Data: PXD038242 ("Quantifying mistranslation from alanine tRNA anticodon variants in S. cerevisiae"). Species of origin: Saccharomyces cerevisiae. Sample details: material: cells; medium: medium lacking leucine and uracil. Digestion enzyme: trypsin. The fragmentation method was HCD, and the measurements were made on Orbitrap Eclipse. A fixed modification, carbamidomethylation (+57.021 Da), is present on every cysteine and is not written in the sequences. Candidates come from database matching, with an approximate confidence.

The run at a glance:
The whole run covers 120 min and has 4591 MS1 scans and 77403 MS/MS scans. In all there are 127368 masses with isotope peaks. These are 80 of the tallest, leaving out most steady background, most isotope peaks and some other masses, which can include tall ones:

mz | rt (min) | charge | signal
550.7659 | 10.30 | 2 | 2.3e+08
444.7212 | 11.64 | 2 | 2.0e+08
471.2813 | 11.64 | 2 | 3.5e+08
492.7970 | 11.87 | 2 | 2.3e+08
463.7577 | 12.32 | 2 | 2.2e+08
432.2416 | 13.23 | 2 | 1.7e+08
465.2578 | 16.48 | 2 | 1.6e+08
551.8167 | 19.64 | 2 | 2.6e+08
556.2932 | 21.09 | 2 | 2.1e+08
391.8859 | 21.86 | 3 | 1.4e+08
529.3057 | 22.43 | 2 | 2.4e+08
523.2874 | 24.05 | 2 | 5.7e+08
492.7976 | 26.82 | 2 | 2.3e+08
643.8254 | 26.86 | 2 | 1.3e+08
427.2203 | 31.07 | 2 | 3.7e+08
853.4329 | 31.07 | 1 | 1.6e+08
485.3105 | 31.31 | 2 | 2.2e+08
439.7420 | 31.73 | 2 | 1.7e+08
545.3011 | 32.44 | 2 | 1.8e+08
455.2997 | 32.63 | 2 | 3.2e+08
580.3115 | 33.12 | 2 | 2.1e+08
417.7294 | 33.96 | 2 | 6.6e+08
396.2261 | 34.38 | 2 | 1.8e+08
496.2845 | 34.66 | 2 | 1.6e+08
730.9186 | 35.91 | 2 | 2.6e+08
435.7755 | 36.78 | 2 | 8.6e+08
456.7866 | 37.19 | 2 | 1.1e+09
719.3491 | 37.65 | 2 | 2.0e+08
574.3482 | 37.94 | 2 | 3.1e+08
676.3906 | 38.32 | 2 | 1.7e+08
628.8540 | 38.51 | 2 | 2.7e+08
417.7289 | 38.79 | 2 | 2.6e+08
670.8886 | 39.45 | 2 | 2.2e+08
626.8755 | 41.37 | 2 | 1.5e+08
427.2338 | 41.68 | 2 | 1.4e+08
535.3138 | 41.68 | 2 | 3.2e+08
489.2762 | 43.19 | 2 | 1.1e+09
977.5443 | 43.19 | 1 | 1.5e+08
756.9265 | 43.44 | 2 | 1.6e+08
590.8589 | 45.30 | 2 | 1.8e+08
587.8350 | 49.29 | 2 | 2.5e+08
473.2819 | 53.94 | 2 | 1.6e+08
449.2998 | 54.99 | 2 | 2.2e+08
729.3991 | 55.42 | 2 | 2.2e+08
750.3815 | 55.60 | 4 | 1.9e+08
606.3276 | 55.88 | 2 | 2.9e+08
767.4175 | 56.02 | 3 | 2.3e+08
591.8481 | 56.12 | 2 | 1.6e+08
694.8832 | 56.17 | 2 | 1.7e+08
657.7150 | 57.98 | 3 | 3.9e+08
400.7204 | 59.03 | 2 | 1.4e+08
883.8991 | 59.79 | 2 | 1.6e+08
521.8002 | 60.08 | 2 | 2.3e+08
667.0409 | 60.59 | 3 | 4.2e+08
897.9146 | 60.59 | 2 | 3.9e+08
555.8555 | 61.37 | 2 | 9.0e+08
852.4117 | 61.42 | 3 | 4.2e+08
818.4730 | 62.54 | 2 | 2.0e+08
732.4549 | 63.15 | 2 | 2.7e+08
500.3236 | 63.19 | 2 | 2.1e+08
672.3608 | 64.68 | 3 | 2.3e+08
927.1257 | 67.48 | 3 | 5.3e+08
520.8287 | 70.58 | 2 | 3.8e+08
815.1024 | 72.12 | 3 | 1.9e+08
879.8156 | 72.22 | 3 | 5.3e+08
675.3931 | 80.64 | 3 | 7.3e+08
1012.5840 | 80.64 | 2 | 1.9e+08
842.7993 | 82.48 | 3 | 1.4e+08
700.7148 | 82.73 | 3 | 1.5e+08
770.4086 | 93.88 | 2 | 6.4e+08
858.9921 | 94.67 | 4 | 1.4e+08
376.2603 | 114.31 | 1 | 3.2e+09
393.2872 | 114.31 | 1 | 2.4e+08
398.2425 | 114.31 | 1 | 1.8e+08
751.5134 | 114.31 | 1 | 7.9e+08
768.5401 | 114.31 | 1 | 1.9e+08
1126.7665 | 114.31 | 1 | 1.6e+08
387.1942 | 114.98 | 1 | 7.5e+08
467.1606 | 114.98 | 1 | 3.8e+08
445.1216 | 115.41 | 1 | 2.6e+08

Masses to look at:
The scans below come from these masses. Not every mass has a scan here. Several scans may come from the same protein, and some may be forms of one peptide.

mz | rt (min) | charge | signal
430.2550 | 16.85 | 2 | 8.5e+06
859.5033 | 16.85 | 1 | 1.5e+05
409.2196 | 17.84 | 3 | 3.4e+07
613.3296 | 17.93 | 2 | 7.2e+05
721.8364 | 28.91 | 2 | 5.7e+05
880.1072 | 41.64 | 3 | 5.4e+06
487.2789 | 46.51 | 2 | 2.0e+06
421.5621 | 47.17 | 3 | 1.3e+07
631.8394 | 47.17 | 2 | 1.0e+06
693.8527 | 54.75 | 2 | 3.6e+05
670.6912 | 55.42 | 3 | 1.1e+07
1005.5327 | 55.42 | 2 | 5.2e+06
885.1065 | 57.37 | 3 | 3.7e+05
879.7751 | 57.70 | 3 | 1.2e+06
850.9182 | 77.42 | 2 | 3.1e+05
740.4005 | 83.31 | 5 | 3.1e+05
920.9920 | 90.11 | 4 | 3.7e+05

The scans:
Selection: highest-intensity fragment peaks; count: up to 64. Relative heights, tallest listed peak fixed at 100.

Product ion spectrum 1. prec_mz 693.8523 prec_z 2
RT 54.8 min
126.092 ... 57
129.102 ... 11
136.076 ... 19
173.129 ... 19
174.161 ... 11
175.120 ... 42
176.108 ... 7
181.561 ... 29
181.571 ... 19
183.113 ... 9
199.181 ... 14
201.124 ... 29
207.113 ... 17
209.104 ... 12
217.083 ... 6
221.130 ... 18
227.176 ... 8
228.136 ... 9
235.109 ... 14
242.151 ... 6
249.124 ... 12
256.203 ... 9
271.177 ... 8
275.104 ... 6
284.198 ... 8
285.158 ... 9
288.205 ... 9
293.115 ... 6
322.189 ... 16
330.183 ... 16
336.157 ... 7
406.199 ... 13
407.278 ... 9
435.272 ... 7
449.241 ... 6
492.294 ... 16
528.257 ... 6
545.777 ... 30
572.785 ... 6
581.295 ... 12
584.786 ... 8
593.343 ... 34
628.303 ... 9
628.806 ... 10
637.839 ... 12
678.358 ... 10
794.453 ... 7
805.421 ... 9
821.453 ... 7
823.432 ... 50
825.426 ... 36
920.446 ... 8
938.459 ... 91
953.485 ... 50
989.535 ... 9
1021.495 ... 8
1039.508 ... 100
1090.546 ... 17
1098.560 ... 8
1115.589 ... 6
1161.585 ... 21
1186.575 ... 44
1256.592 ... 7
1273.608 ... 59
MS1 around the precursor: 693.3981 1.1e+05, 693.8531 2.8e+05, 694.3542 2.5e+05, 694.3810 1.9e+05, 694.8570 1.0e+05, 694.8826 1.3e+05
Assignment: ISFTDETTK(+42.01)FR (confidence 0.99)
Annotated peaks: 126.092 imm(K(ac)-17), 173.129 a2, 175.120 y1, 183.113 b2-18, 201.124 b2, 207.113 SF-28 internal, 217.083 TD internal, 221.130 FT-28 internal, 235.109 SF internal, 249.124 FT internal, 322.189 y2, 330.183 b3-18, 336.157 SFT internal, 449.241 b4, 492.294 y3, 584.786 y9-18(2+), 593.343 y4, 628.303 y10-18(2+), 628.806 y10-18(2+)+i, 805.421 y6-18, 823.432 y6, 920.446 y7-18, 938.459 y7, 1021.495 y8-18, 1039.508 y8, 1186.575 y9, 1256.592 y10-17, 1273.608 y10

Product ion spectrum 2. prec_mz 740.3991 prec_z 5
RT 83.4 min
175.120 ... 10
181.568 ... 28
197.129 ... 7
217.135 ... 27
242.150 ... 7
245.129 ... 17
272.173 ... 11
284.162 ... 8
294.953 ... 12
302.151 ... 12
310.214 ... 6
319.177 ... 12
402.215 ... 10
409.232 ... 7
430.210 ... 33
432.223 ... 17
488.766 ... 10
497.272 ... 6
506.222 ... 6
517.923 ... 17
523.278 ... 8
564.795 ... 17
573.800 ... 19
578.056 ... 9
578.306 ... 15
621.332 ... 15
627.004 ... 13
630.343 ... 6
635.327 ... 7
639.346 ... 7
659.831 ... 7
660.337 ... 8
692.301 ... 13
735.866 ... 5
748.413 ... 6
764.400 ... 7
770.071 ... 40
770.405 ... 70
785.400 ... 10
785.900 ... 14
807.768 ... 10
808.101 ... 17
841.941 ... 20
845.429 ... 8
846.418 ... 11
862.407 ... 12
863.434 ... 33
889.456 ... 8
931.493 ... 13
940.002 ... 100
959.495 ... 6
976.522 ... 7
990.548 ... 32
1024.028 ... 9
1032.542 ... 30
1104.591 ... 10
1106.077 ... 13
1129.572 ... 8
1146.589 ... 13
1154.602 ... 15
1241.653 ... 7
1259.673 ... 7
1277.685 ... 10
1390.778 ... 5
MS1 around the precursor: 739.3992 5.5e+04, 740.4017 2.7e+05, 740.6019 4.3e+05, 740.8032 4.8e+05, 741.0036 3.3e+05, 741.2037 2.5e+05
Assignment: QHAGLAGLDISTLLPFGQPVIVNDHNPNSK(+42.01)IHPR (confidence 0.99)
Annotated peaks: 175.120 y1, 197.129 PV internal, 242.150 AGL internal, 245.129 b5-18(2+), 272.173 y2, 302.151 PFG internal, 310.214 PVI internal, 409.232 y3, 430.210 PFGQ internal, 432.223 b9(2+), 488.766 b10(2+), 523.278 b11-18(2+), 573.800 b12-18(2+), 578.306 b6, 621.332 y10(2+), 627.004 y16(3+), 630.343 b13-18(2+), 635.327 b7, 639.346 b13(2+), 735.866 y12(2+), 748.413 b8, 770.071 y20(3+), 770.405 y20(3+)+i, 785.400 y13(2+), 785.900 y13(2+)+i, 807.768 y21(3+), 808.101 y21(3+)+i, 841.941 y14(2+), 845.429 b9-18, 846.418 b9-17, 863.434 b9, 931.493 y16-17(2+), 940.002 y16(2+), 959.495 b10-17, 976.522 b10, 990.548 y8, 1024.028 y18-17(2+), 1032.542 y18(2+), 1104.591 y9, 1106.077 y19(2+), 1146.589 b12-18, 1154.602 y20(2+), 1241.653 y10, 1259.673 b13-18, 1277.685 b13, 1390.778 b14

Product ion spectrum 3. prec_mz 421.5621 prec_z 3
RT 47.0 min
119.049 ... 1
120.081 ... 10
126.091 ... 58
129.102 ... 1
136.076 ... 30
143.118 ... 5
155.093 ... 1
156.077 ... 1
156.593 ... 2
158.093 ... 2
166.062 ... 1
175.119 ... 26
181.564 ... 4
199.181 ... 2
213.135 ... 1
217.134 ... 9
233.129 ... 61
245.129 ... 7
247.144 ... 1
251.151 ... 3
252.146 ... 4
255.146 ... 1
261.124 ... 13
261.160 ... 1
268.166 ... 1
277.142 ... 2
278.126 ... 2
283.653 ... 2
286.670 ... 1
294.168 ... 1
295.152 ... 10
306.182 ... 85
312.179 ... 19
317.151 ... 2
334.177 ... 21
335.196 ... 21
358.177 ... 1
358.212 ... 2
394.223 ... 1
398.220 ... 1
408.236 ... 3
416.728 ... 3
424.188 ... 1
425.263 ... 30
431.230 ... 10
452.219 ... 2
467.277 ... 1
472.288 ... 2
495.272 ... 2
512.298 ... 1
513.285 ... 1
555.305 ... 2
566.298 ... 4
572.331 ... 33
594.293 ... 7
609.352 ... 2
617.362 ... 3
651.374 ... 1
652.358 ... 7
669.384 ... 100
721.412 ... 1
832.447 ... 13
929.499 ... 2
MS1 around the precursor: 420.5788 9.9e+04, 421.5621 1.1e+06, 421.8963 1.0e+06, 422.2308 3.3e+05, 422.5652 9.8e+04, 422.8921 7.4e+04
Assignment: K(+42.01)YPYPFIHR (confidence 0.98)
Annotated peaks: 120.081 imm(F), 126.091 imm(K(ac)-17), 136.076 imm(Y), 143.118 a1, 156.593 y2(2+), 158.093 y1-17, 175.119 y1, 213.135 y3(2+), 217.134 PF-28 internal, 233.129 YP-28 internal, 245.129 PF internal, 251.151 IH internal, 261.124 YP internal, 261.160 FI internal, 286.670 y4(2+), 294.168 y2-18, 295.152 y2-17, 306.182 a2, 312.179 y2, 317.151 b2-17, 334.177 b2, 335.196 y5(2+), 358.177 PYP internal, 358.212 PFI internal, 398.220 FIH internal, 408.236 y3-17, 416.728 y6(2+), 424.188 YPY internal, 425.263 y3, 431.230 b3, 495.272 PFIH internal, 555.305 y4-17, 566.298 a4, 572.331 y4, 594.293 b4, 652.358 y5-17, 669.384 y5, 832.447 y6, 929.499 y7

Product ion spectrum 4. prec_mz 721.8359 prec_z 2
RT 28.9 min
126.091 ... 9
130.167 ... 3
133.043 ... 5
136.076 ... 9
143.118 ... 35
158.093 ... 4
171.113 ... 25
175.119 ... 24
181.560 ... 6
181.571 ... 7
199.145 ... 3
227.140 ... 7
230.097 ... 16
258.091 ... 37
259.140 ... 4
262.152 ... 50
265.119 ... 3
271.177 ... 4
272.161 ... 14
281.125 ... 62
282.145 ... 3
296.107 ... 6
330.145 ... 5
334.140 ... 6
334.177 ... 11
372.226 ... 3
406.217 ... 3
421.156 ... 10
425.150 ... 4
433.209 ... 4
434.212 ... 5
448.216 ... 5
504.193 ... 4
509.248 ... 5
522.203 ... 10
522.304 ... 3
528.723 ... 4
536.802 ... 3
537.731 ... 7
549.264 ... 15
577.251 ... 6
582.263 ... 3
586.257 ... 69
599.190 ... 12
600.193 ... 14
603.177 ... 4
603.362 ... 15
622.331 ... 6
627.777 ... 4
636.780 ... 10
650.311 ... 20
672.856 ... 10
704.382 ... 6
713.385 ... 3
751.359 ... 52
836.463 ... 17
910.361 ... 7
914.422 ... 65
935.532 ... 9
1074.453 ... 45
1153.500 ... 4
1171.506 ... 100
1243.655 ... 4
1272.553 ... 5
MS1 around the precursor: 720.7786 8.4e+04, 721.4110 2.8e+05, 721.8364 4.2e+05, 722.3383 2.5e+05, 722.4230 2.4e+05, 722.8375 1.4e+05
Assignment: GITPCYTTTADSR (confidence 0.99)
Annotated peaks: 133.043 imm(C(cam)), 136.076 imm(Y), 143.118 a2, 158.093 y1-17, 171.113 b2, 175.119 y1, 230.097 PC-28 internal, 258.091 PC internal, 262.152 y2, 265.119 YT internal, 272.161 b3, 421.156 PCY internal, 425.150 CYT internal, 448.216 y4, 522.203 TPCY internal, 528.723 y9-18(2+), 537.731 y9(2+), 549.264 y5, 577.251 y10-18(2+), 586.257 y10(2+), 627.777 y11-18(2+), 636.780 y11(2+), 650.311 y6, 751.359 y7, 914.422 y8, 1074.453 y9, 1153.500 y10-18, 1171.506 y10, 1272.553 y11

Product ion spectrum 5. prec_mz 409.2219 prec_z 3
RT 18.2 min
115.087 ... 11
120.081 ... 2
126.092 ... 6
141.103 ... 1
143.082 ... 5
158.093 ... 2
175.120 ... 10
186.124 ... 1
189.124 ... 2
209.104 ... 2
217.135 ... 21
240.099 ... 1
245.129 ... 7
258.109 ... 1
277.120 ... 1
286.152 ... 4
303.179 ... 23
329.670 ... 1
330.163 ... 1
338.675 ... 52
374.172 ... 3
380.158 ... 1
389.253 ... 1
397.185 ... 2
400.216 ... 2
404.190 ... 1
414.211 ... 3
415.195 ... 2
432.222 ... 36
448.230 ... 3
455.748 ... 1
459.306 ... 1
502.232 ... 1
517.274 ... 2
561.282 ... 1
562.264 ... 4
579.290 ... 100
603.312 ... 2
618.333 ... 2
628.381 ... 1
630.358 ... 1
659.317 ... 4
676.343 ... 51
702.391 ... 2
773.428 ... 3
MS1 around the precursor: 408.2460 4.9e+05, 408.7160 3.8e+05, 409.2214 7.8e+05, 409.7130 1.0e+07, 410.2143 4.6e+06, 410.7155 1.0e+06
Assignment: MLAHANAQTIR (confidence 0.90)
Annotated peaks: 158.093 y1-17, 175.120 y1, 186.124 y3-18(2+), 217.135 a2, 245.129 b2, 389.253 y3, 455.748 y8(2+), 702.391 y6, 773.428 y7

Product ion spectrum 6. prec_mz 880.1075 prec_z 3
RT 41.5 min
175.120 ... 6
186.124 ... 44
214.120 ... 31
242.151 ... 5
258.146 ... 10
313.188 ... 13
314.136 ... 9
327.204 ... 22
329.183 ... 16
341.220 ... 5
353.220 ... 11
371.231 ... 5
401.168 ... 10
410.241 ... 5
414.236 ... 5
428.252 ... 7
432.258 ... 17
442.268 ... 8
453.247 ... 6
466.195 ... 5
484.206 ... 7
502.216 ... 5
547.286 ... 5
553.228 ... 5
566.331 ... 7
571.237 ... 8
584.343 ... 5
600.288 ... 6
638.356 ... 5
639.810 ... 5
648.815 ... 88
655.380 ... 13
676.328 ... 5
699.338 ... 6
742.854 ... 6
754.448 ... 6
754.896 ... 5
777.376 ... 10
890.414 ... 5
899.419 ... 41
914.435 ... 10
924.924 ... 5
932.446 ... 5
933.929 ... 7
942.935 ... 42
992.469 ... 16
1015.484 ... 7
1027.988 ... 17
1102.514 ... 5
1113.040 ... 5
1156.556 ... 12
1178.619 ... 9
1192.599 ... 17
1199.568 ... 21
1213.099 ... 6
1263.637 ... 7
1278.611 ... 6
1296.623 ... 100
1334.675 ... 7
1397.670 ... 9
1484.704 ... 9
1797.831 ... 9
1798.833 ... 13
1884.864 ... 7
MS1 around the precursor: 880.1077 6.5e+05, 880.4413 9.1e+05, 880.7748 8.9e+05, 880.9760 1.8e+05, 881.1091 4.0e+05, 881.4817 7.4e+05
Assignment: NVLSK(+42.01)AVSPTDSTPPSTHTEDSK(+42.01)R (confidence 0.90)
Annotated peaks: 175.120 y1, 186.124 a2, 214.120 b2, 242.151 K(+42.01)A internal, 258.146 SK(+42.01) internal, 314.136 PTD internal, 327.204 b3, 329.183 SK(+42.01)A internal, 341.220 K(+42.01)AV internal, 353.220 LSK(+42.01)-18 internal, 371.231 LSK(+42.01) internal, 401.168 SPTD internal, 414.236 b4, 428.252 SK(+42.01)AV internal, 432.258 y3, 442.268 LSK(+42.01)A internal, 502.216 EDSK(+42.01) internal, 547.286 y4, 566.331 b5-18, 584.343 b5, 600.288 y10(2+), 638.356 b6-17, 639.810 y11-18(2+), 648.815 y11(2+), 655.380 b6, 676.328 y5, 699.338 y12(2+), 742.854 y13(2+), 754.448 b7, 777.376 y6, 890.414 y16-18(2+), 899.419 y16(2+), 914.435 y7, 933.929 y17-18(2+), 942.935 y17(2+), 992.469 y18(2+), 1015.484 y8, 1027.988 y19(2+), 1102.514 y9, 1113.040 y20(2+), 1156.556 y21(2+), 1199.568 y10, 1213.099 y22(2+), 1278.611 y11-18, 1296.623 y11, 1397.670 y12, 1484.704 y13, 1797.831 y16, 1798.833 y16+i, 1884.864 y17

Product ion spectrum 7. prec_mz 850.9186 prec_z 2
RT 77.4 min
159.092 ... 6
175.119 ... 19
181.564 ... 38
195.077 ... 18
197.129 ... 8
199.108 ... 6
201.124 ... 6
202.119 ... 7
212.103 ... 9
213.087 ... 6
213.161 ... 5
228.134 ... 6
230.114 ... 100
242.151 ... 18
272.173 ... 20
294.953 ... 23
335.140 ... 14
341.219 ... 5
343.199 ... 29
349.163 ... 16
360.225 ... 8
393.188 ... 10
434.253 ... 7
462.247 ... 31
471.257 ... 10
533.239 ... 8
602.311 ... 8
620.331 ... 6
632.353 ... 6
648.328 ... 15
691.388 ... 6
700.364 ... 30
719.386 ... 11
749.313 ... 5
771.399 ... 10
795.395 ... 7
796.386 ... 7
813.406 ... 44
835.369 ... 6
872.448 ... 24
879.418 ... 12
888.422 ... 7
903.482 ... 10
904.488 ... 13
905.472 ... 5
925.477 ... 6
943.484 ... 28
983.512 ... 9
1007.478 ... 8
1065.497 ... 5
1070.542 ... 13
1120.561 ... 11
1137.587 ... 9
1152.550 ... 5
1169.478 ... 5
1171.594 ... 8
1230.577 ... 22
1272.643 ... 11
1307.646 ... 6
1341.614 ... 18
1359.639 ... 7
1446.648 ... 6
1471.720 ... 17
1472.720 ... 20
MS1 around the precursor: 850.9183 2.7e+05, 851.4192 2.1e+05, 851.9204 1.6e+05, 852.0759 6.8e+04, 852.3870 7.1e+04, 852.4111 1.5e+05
Assignment: TQLQCSGLPNHLWF (confidence 0.99)
Annotated peaks: 159.092 imm(W), 202.119 a2, 212.103 b2-18, 213.087 b2-17, 230.114 b2, 343.199 b3, 349.163 PNH internal, 462.247 LPNH internal, 471.257 b4, 602.311 y4, 648.328 PNHLW internal, 796.386 y6-17, 813.406 y6, 888.422 b8, 983.512 y8, 1070.542 y9, 1230.577 y10, 1341.614 y11-17, 1471.720 y12, 1472.720 y12+i

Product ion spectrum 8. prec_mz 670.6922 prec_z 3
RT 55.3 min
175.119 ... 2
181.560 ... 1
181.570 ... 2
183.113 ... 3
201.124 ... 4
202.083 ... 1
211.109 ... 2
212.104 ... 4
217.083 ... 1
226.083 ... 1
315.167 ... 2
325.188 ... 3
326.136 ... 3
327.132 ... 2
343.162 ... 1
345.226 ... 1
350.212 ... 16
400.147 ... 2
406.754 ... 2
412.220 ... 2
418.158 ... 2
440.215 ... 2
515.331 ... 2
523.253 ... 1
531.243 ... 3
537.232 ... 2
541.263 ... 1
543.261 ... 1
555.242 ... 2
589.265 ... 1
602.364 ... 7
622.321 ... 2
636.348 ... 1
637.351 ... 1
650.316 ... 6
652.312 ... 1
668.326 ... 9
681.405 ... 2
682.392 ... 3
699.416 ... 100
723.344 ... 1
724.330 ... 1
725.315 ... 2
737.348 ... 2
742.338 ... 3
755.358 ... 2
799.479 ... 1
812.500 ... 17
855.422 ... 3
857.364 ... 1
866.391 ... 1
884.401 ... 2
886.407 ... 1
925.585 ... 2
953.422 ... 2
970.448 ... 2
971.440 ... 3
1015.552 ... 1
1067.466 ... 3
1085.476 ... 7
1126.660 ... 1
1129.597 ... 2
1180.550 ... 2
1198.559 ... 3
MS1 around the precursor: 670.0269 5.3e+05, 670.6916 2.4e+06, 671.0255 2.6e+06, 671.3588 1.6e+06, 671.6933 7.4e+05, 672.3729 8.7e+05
Assignment: EVDPNISESNILPSK(+42.01)K(+42.01)R (confidence 0.90)
Annotated peaks: 175.119 y1, 201.124 a2, 202.083 SN internal, 211.109 b2-18, 212.104 PN internal, 217.083 SE internal, 315.167 NIS internal, 325.188 PNI internal, 326.136 b3-18, 327.132 DPN internal, 345.226 y2, 350.212 y5(2+), 406.754 y6(2+), 412.220 PNIS internal, 418.158 SESN internal, 440.215 DPNI internal, 515.331 y3, 537.232 b5-18, 541.263 PNISE internal, 555.242 b5, 602.364 y4, 650.316 b6-18, 668.326 b6, 681.405 y5-18, 682.392 y5-17, 699.416 y5, 737.348 b7-18, 755.358 b7, 812.500 y6, 866.391 b8-18, 884.401 b8, 925.585 y7, 953.422 b9-18, 971.440 b9, 1067.466 b10-18, 1085.476 b10, 1126.660 y9, 1180.550 b11-18, 1198.559 b11

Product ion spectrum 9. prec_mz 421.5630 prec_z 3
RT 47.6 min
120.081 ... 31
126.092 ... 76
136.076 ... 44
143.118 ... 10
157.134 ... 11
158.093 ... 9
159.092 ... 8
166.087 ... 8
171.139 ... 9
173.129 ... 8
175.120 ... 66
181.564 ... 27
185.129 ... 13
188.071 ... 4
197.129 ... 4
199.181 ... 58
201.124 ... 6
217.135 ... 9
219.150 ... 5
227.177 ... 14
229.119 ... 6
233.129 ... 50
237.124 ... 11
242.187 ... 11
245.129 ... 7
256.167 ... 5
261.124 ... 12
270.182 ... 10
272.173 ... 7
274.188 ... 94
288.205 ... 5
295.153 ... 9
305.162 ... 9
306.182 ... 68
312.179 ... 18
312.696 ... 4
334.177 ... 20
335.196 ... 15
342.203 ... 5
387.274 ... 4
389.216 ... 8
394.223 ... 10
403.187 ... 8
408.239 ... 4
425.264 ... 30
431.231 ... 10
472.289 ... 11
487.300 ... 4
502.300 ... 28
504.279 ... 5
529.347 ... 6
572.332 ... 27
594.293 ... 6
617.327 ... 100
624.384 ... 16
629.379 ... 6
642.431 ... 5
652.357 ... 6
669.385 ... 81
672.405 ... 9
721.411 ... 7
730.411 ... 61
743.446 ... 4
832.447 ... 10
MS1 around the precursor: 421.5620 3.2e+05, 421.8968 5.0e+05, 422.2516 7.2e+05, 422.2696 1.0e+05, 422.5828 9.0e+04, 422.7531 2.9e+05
The same precursor as scan 3. Shared peaks include that scan's b4, y1, y2, y3, y4, y5, y5(2+) and y6.
Assignment: K(+42.01)YPYPFIHR (confidence 0.99)
Annotated peaks: 120.081 imm(F), 126.092 imm(K(ac)-17), 136.076 imm(Y), 143.118 a1, 158.093 y1-17, 175.120 y1, 295.153 y2-17, 306.182 a2, 312.179 y2, 334.177 b2, 335.196 y5(2+), 408.239 y3-17, 425.264 y3, 431.231 b3, 572.332 y4, 594.293 b4, 652.357 y5-17, 669.385 y5, 832.447 y6
Probably mixed in: ILDIDVR (2+), giving 227.177 b2, 274.188 y2, 342.203 b3, 389.216 y3, 502.300 y4, 617.327 y5, 730.411 y6

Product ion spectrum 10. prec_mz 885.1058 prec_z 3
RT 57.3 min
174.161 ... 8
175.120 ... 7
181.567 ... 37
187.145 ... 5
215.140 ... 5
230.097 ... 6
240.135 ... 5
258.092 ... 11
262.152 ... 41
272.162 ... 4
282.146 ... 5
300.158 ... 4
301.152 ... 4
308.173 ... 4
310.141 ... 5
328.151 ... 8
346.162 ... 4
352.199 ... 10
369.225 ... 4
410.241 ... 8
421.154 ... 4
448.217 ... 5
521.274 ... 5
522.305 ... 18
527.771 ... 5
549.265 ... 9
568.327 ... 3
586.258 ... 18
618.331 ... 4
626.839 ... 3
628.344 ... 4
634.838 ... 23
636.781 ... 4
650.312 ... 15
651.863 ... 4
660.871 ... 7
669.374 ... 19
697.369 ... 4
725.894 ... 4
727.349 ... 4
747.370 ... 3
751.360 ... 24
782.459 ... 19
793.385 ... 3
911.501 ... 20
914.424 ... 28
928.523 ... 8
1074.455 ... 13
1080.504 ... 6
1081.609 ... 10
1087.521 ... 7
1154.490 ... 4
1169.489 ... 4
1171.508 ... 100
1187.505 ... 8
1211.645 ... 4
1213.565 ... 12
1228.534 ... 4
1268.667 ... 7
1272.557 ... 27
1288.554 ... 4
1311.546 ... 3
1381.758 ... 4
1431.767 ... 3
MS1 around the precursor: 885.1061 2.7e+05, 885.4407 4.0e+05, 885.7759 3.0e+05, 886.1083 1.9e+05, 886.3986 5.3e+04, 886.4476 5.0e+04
Assignment: TLHKFLEK(+100.02)NGITPCYTTTADSR (confidence 0.50); TLHKFIEK(+100.02)NGITPCYTTTADSR (confidence 0.25); none of these (confidence 0.25)
Annotated peaks for the first candidate: 175.120 y1, 187.145 a2, 215.140 b2, 230.097 PC-28 internal, 258.092 PC internal, 262.152 y2, 272.162 GIT internal, 352.199 b3, 421.154 PCY internal, 448.217 y4, 549.265 y5, 586.258 y10(2+), 634.838 b10(2+), 636.781 y11(2+), 650.312 y6, 751.360 y7, 914.424 y8, 1074.455 y9, 1154.490 y10-17, 1171.508 y10, 1211.645 b9, 1268.667 b10, 1272.557 y11, 1381.758 b11

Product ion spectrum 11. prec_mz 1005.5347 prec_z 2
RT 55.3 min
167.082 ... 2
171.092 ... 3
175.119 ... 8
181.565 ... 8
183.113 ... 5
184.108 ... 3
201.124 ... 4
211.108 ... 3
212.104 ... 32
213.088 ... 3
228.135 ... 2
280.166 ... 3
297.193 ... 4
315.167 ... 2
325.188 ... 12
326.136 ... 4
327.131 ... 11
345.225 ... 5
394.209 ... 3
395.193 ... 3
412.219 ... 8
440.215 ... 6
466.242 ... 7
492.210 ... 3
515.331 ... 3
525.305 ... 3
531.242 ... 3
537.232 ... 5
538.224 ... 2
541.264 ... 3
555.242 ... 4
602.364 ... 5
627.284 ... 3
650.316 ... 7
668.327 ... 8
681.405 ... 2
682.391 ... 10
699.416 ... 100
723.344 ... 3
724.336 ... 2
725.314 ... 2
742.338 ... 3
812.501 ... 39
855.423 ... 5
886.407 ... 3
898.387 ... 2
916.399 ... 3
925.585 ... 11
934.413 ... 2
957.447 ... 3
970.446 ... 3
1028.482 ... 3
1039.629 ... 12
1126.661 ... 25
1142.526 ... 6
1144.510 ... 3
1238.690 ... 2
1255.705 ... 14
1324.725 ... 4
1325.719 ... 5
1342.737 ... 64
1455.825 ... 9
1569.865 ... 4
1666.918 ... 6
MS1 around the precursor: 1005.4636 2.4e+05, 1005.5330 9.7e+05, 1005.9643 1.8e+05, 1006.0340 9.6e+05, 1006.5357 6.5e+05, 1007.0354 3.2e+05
Same neutral mass as scan 8, at another charge and at about the same time. Shared peaks include scan 8's y1, y2, y3, y4, y5, y6, y7 and y9.
Assignment: EVDPNISESNILPSK(+42.01)K(+42.01)R (confidence 0.90)
Annotated peaks: 175.119 y1, 184.108 PN-28 internal, 201.124 a2, 211.108 b2-18, 212.104 PN internal, 213.088 DP internal, 228.135 NI internal, 315.167 NIS internal, 325.188 PNI internal, 326.136 b3-18, 327.131 DPN internal, 345.225 y2, 412.219 PNIS internal, 440.215 DPNI internal, 515.331 y3, 525.305 PSK(+42.01)K(+42.01) internal, 537.232 b5-18, 541.264 PNISE internal, 555.242 b5, 602.364 y4, 650.316 b6-18, 668.327 b6, 681.405 y5-18, 682.391 y5-17, 699.416 y5, 812.501 y6, 925.585 y7, 1039.629 y8, 1126.661 y9, 1255.705 y10, 1324.725 y11-18, 1325.719 y11-17, 1342.737 y11, 1455.825 y12, 1569.865 y13, 1666.918 y14

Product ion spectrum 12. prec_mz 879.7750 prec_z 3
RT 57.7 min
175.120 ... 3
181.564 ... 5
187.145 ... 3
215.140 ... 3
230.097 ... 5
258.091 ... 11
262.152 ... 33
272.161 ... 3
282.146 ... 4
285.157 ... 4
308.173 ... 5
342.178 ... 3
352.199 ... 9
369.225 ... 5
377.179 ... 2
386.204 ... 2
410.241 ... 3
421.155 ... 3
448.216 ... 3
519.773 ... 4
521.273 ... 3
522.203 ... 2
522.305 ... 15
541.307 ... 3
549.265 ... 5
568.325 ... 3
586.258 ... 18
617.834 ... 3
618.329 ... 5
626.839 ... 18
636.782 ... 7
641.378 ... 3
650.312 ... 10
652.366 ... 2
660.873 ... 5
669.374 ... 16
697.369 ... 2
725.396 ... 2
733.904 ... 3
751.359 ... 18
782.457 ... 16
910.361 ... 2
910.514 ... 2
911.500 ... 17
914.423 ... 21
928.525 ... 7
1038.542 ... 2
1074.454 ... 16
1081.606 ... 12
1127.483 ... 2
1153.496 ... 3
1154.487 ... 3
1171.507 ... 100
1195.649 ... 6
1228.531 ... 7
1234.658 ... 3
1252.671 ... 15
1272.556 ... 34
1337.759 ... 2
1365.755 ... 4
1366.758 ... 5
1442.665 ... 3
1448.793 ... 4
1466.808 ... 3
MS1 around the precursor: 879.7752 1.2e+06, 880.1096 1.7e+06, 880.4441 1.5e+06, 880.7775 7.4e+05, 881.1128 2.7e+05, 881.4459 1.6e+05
Against scan 4, the neutral mass is about 1194.65 Da heavier. Recurring here: scan 4's y6, y7, y8, y9, y10, y10(2+), y11 and y11(2+). Moved by the same mass: that scan's b2 to 1365.755 (b11 here), b3 to 1466.808 (b12 here).
Assignment: TLHK(+42.01)FLEK(+42.01)NGITPCYTTTADSR (confidence 0.55); TLHK(+42.01)FIEK(+42.01)NGITPCYTTTADSR (confidence 0.30)
Annotated peaks for the first candidate: 175.120 y1, 187.145 a2, 215.140 b2, 230.097 PC-28 internal, 258.091 PC internal, 262.152 y2, 272.161 GIT internal, 285.157 K(+42.01)N internal, 308.173 HK(+42.01) internal, 342.178 K(+42.01)NG internal, 352.199 b3, 377.179 y3, 386.204 NGIT internal, 421.155 PCY internal, 448.216 y4, 522.203 TPCY internal, 522.305 b4, 541.307 b8(2+), 549.265 y5, 568.325 LHK(+42.01)F internal, 586.258 y10(2+), 617.834 b10-18(2+), 618.329 b10-17(2+), 626.839 b10(2+), 636.782 y11(2+), 641.378 a5, 650.312 y6, 669.374 b5, 725.396 b12-17(2+), 733.904 b12(2+), 751.359 y7, 782.457 b6, 911.500 b7, 914.423 y8, 1074.454 y9, 1081.606 b8, 1153.496 y10-18, 1154.487 y10-17, 1171.507 y10, 1195.649 b9, 1234.658 b10-18, 1252.671 b10, 1272.556 y11, 1337.759 a11, 1365.755 b11, 1366.758 b11+i, 1442.665 y13, 1448.793 b12-18, 1466.808 b12

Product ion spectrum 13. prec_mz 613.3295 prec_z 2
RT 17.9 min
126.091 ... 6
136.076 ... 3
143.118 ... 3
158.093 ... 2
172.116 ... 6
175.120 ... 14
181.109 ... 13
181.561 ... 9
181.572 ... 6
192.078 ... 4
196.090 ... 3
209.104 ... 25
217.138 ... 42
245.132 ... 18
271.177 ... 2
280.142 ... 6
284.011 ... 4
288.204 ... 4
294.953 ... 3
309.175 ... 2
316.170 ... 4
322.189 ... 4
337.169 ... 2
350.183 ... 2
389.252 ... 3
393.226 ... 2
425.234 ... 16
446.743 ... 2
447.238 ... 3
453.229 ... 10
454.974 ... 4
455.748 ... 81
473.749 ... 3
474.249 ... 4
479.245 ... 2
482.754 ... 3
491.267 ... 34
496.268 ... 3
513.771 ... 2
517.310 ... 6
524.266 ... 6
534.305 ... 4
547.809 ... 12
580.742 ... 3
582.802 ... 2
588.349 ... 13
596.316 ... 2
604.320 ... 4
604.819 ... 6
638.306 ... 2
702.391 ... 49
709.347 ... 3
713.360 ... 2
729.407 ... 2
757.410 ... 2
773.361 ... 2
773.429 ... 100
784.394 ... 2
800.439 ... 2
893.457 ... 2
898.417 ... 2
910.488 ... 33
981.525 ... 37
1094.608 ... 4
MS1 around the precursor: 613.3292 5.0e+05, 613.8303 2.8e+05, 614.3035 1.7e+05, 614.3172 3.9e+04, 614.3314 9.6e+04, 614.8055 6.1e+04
Same neutral mass as scan 5, at another charge and at about the same time. The peaks in common include scan 5's b2, y1, y3, y6, y7 and y8(2+).
Assignment: MLAHANAQTIR (confidence 0.99)
Annotated peaks: 158.093 y1-17, 175.120 y1, 181.109 AH-28 internal, 209.104 AH internal, 217.138 a2, 245.132 b2, 271.177 y2-17, 280.142 AHA internal, 288.204 y2, 316.170 b3, 322.189 LAH internal, 389.252 y3, 393.226 LAHA internal, 425.234 a4, 446.743 y8-18(2+), 447.238 y8-17(2+), 453.229 b4, 455.748 y8(2+), 482.754 y9-17(2+), 491.267 y9(2+), 496.268 a5, 517.310 y4, 524.266 b5, 547.809 y10(2+), 588.349 y5, 604.320 p-18(2+), 604.819 p-17(2+), 638.306 b6, 702.391 y6, 709.347 b7, 773.429 y7, 893.457 y8-17, 910.488 y8, 981.525 y9, 1094.608 y10

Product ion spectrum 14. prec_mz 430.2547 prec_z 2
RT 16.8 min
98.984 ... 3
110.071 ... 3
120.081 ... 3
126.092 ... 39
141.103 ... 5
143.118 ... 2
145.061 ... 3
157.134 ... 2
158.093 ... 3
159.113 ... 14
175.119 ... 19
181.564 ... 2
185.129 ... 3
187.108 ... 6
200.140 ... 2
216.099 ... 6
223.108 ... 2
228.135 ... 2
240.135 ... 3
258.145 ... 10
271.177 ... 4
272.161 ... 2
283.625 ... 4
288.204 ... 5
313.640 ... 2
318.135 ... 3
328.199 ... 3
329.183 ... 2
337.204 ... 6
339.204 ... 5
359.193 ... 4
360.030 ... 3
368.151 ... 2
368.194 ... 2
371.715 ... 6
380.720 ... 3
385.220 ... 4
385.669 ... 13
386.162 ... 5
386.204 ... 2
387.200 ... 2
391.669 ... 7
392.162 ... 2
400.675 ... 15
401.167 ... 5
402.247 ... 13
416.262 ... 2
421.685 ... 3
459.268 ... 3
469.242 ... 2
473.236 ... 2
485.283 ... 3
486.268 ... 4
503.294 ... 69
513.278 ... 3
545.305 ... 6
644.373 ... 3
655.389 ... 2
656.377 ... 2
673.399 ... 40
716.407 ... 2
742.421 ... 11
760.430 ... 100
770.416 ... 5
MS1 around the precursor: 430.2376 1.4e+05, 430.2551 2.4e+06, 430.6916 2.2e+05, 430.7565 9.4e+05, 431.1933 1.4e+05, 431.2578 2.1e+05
Assignment: VSK(+42.01)TNIR (confidence 0.99)
Annotated peaks: 126.092 imm(K(ac)-17), 143.118 imm(K(ac)), 158.093 y1-17, 159.113 a2, 175.119 y1, 187.108 b2, 200.140 NI-28 internal, 228.135 NI internal, 240.135 SK(+42.01)-18 internal, 258.145 SK(+42.01) internal, 271.177 y2-17, 272.161 K(+42.01)T internal, 288.204 y2, 328.199 y5-18(2+), 329.183 TNI internal, 337.204 y5(2+), 339.204 b3-18, 359.193 SK(+42.01)T internal, 368.194 K(+42.01)TN-18 internal, 371.715 y6-18(2+), 380.720 y6(2+), 385.220 y3-17, 386.204 K(+42.01)TN internal, 402.247 y3, 473.236 SK(+42.01)TN internal, 485.283 y4-18, 486.268 y4-17, 503.294 y4, 655.389 y5-18, 656.377 y5-17, 673.399 y5, 742.421 y6-18, 760.430 y6
Probably mixed in: SGAVEQLR (2+), giving 145.061 b2, 216.099 b3, 416.262 y3, 545.305 y4, 644.373 y5

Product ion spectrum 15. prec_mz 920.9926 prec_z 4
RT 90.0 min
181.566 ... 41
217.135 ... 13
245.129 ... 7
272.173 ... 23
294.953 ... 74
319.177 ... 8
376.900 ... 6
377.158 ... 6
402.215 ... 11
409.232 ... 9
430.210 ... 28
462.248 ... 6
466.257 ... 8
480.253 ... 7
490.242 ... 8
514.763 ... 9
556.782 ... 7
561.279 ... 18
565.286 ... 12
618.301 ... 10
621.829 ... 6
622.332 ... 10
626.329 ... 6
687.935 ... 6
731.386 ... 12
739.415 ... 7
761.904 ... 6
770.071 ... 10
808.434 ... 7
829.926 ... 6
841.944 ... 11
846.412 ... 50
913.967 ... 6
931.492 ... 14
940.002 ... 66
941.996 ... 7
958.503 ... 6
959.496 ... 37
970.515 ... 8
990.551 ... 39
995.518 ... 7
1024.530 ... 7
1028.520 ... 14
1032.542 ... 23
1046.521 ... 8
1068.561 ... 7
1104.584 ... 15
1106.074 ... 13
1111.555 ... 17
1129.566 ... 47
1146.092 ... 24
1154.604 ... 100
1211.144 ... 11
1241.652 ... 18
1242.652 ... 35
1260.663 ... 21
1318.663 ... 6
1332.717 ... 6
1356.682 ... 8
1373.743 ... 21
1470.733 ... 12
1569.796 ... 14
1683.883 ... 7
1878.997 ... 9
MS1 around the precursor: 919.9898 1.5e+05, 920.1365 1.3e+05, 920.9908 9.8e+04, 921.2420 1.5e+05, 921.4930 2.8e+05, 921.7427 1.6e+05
Relative to scan 2, the neutral mass is about 17.02 Da lighter. Recurring here: scan 2's y9, y10, y14(2+), y16(2+), y18(2+), y19(2+), y20(2+) and y20(3+). Shifted by that mass: that scan's b6 to 561.279, b7 to 618.301, b8 to 731.386, b9 to 846.412, b10 to 959.496.
Assignment: (-17.03)-QHAGLAGLDISTLLPFGQPVIVNDHNPNSK(+42.01)IHPR (confidence 0.99)
Annotated peaks: 217.135 PF-28 internal, 245.129 PF internal, 272.173 y2, 377.158 b4, 409.232 y3, 430.210 PFGQ internal, 462.248 a5, 480.253 b10(2+), 490.242 b5, 514.763 b11-18(2+), 561.279 b6, 565.286 b12-18(2+), 618.301 b7, 621.829 b13-18(2+), 626.329 PFGQPV internal, 731.386 b8, 770.071 y20(3+), 841.944 y14(2+), 846.412 b9, 931.492 y16-17(2+), 940.002 y16(2+), 941.996 b19-17(2+), 959.496 b10, 990.551 y8, 995.518 y17-17(2+), 1028.520 b11-18, 1032.542 y18(2+), 1046.521 b11, 1104.584 y9, 1106.074 y19(2+), 1129.566 b12-18, 1146.092 y20-17(2+), 1154.604 y20(2+), 1211.144 y21(2+), 1241.652 y10, 1242.652 b13-18, 1260.663 b13, 1356.682 y11, 1373.743 b14, 1470.733 y12, 1569.796 y13, 1878.997 y16

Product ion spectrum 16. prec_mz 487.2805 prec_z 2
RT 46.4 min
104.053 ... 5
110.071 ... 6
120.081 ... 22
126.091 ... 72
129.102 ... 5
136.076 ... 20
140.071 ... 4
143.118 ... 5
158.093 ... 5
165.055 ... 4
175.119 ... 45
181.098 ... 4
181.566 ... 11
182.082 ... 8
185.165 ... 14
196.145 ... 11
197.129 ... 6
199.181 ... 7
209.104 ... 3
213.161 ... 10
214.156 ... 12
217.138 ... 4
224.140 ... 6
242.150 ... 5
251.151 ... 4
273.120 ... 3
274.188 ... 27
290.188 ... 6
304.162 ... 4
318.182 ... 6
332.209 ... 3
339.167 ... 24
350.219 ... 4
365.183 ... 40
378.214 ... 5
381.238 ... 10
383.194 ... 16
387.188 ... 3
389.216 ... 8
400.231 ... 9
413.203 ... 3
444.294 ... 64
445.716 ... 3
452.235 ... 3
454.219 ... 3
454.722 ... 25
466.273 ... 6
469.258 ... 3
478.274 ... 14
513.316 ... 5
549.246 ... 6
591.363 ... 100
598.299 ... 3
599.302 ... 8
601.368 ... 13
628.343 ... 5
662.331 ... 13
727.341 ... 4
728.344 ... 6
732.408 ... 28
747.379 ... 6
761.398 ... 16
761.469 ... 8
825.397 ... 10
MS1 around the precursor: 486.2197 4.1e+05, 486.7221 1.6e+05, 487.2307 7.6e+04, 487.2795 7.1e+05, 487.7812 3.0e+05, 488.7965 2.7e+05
Assignment: VLVIQMDR (confidence 0.80); none of these (confidence 0.20)
Annotated peaks: 104.053 imm(M), 158.093 y1-17, 175.119 y1, 185.165 a2, 213.161 b2, 273.120 y2-17, 478.274 p-18(2+), 549.246 y4, 662.331 y5, 761.398 y6

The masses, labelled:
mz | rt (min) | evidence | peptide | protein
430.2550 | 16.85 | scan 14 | VSK(+42.01)TNIR | TY1B-JR1 (or a close relative)
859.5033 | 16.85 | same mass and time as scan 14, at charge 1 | VSK(+42.01)TNIR | TY1B-JR1 (or a close relative)
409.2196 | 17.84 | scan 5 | MLAHANAQTIR | TY1B-JR1 (or a close relative)
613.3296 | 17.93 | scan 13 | MLAHANAQTIR | TY1B-JR1 (or a close relative)
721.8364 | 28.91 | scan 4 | GITPCYTTTADSR | TY1B-JR1 (or a close relative)
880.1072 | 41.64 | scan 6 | NVLSK(+42.01)AVSPTDSTPPSTHTEDSK(+42.01)R | TY1B-JR1 (or a close relative)
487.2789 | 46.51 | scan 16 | VLVIQMDR (uncertain) | TY1B-JR1 (or a close relative), if the peptide is right
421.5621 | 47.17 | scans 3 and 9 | K(+42.01)YPYPFIHR | TY1B-JR1 (or a close relative)
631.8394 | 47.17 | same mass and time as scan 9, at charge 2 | K(+42.01)YPYPFIHR | TY1B-JR1 (or a close relative)
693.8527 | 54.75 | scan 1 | ISFTDETTK(+42.01)FR | TY1B-JR1 (or a close relative)
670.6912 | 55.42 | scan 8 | EVDPNISESNILPSK(+42.01)K(+42.01)R | TY1B-JR1 (or a close relative)
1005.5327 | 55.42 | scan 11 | EVDPNISESNILPSK(+42.01)K(+42.01)R | TY1B-JR1 (or a close relative)
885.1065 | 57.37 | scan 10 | TLHKFLEK(+100.02)NGITPCYTTTADSR (only a guess) | TY1B-JR1 (or a close relative), if the peptide is right
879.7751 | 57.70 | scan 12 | TLHK(+42.01)FLEK(+42.01)NGITPCYTTTADSR (I or L uncertain) | TY1B-JR1 (or a close relative)
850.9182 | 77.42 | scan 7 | TQLQCSGLPNHLWF | TY1B-JR1 (or a close relative)
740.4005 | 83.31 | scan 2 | QHAGLAGLDISTLLPFGQPVIVNDHNPNSK(+42.01)IHPR | TY1B-JR1 (or a close relative)
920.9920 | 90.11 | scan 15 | (-17.03)-QHAGLAGLDISTLLPFGQPVIVNDHNPNSK(+42.01)IHPR | TY1B-JR1 (or a close relative)

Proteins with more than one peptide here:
- Scans 1, 2, 3, 4, 5, 6, 7, 8, 9, 11, 12, 13, 14 and 15: 10 peptides of Transposon Ty1-JR1 Gag-Pol polyprotein (TY1B-JR1, P47098). These scans cover residues 592-611, 688-698, 745-766, 784-797, 821-854, 953-983 and 987-1003 of its 1755 residues. Each could also come from a close relative. Scans 10 and 16 may belong here too.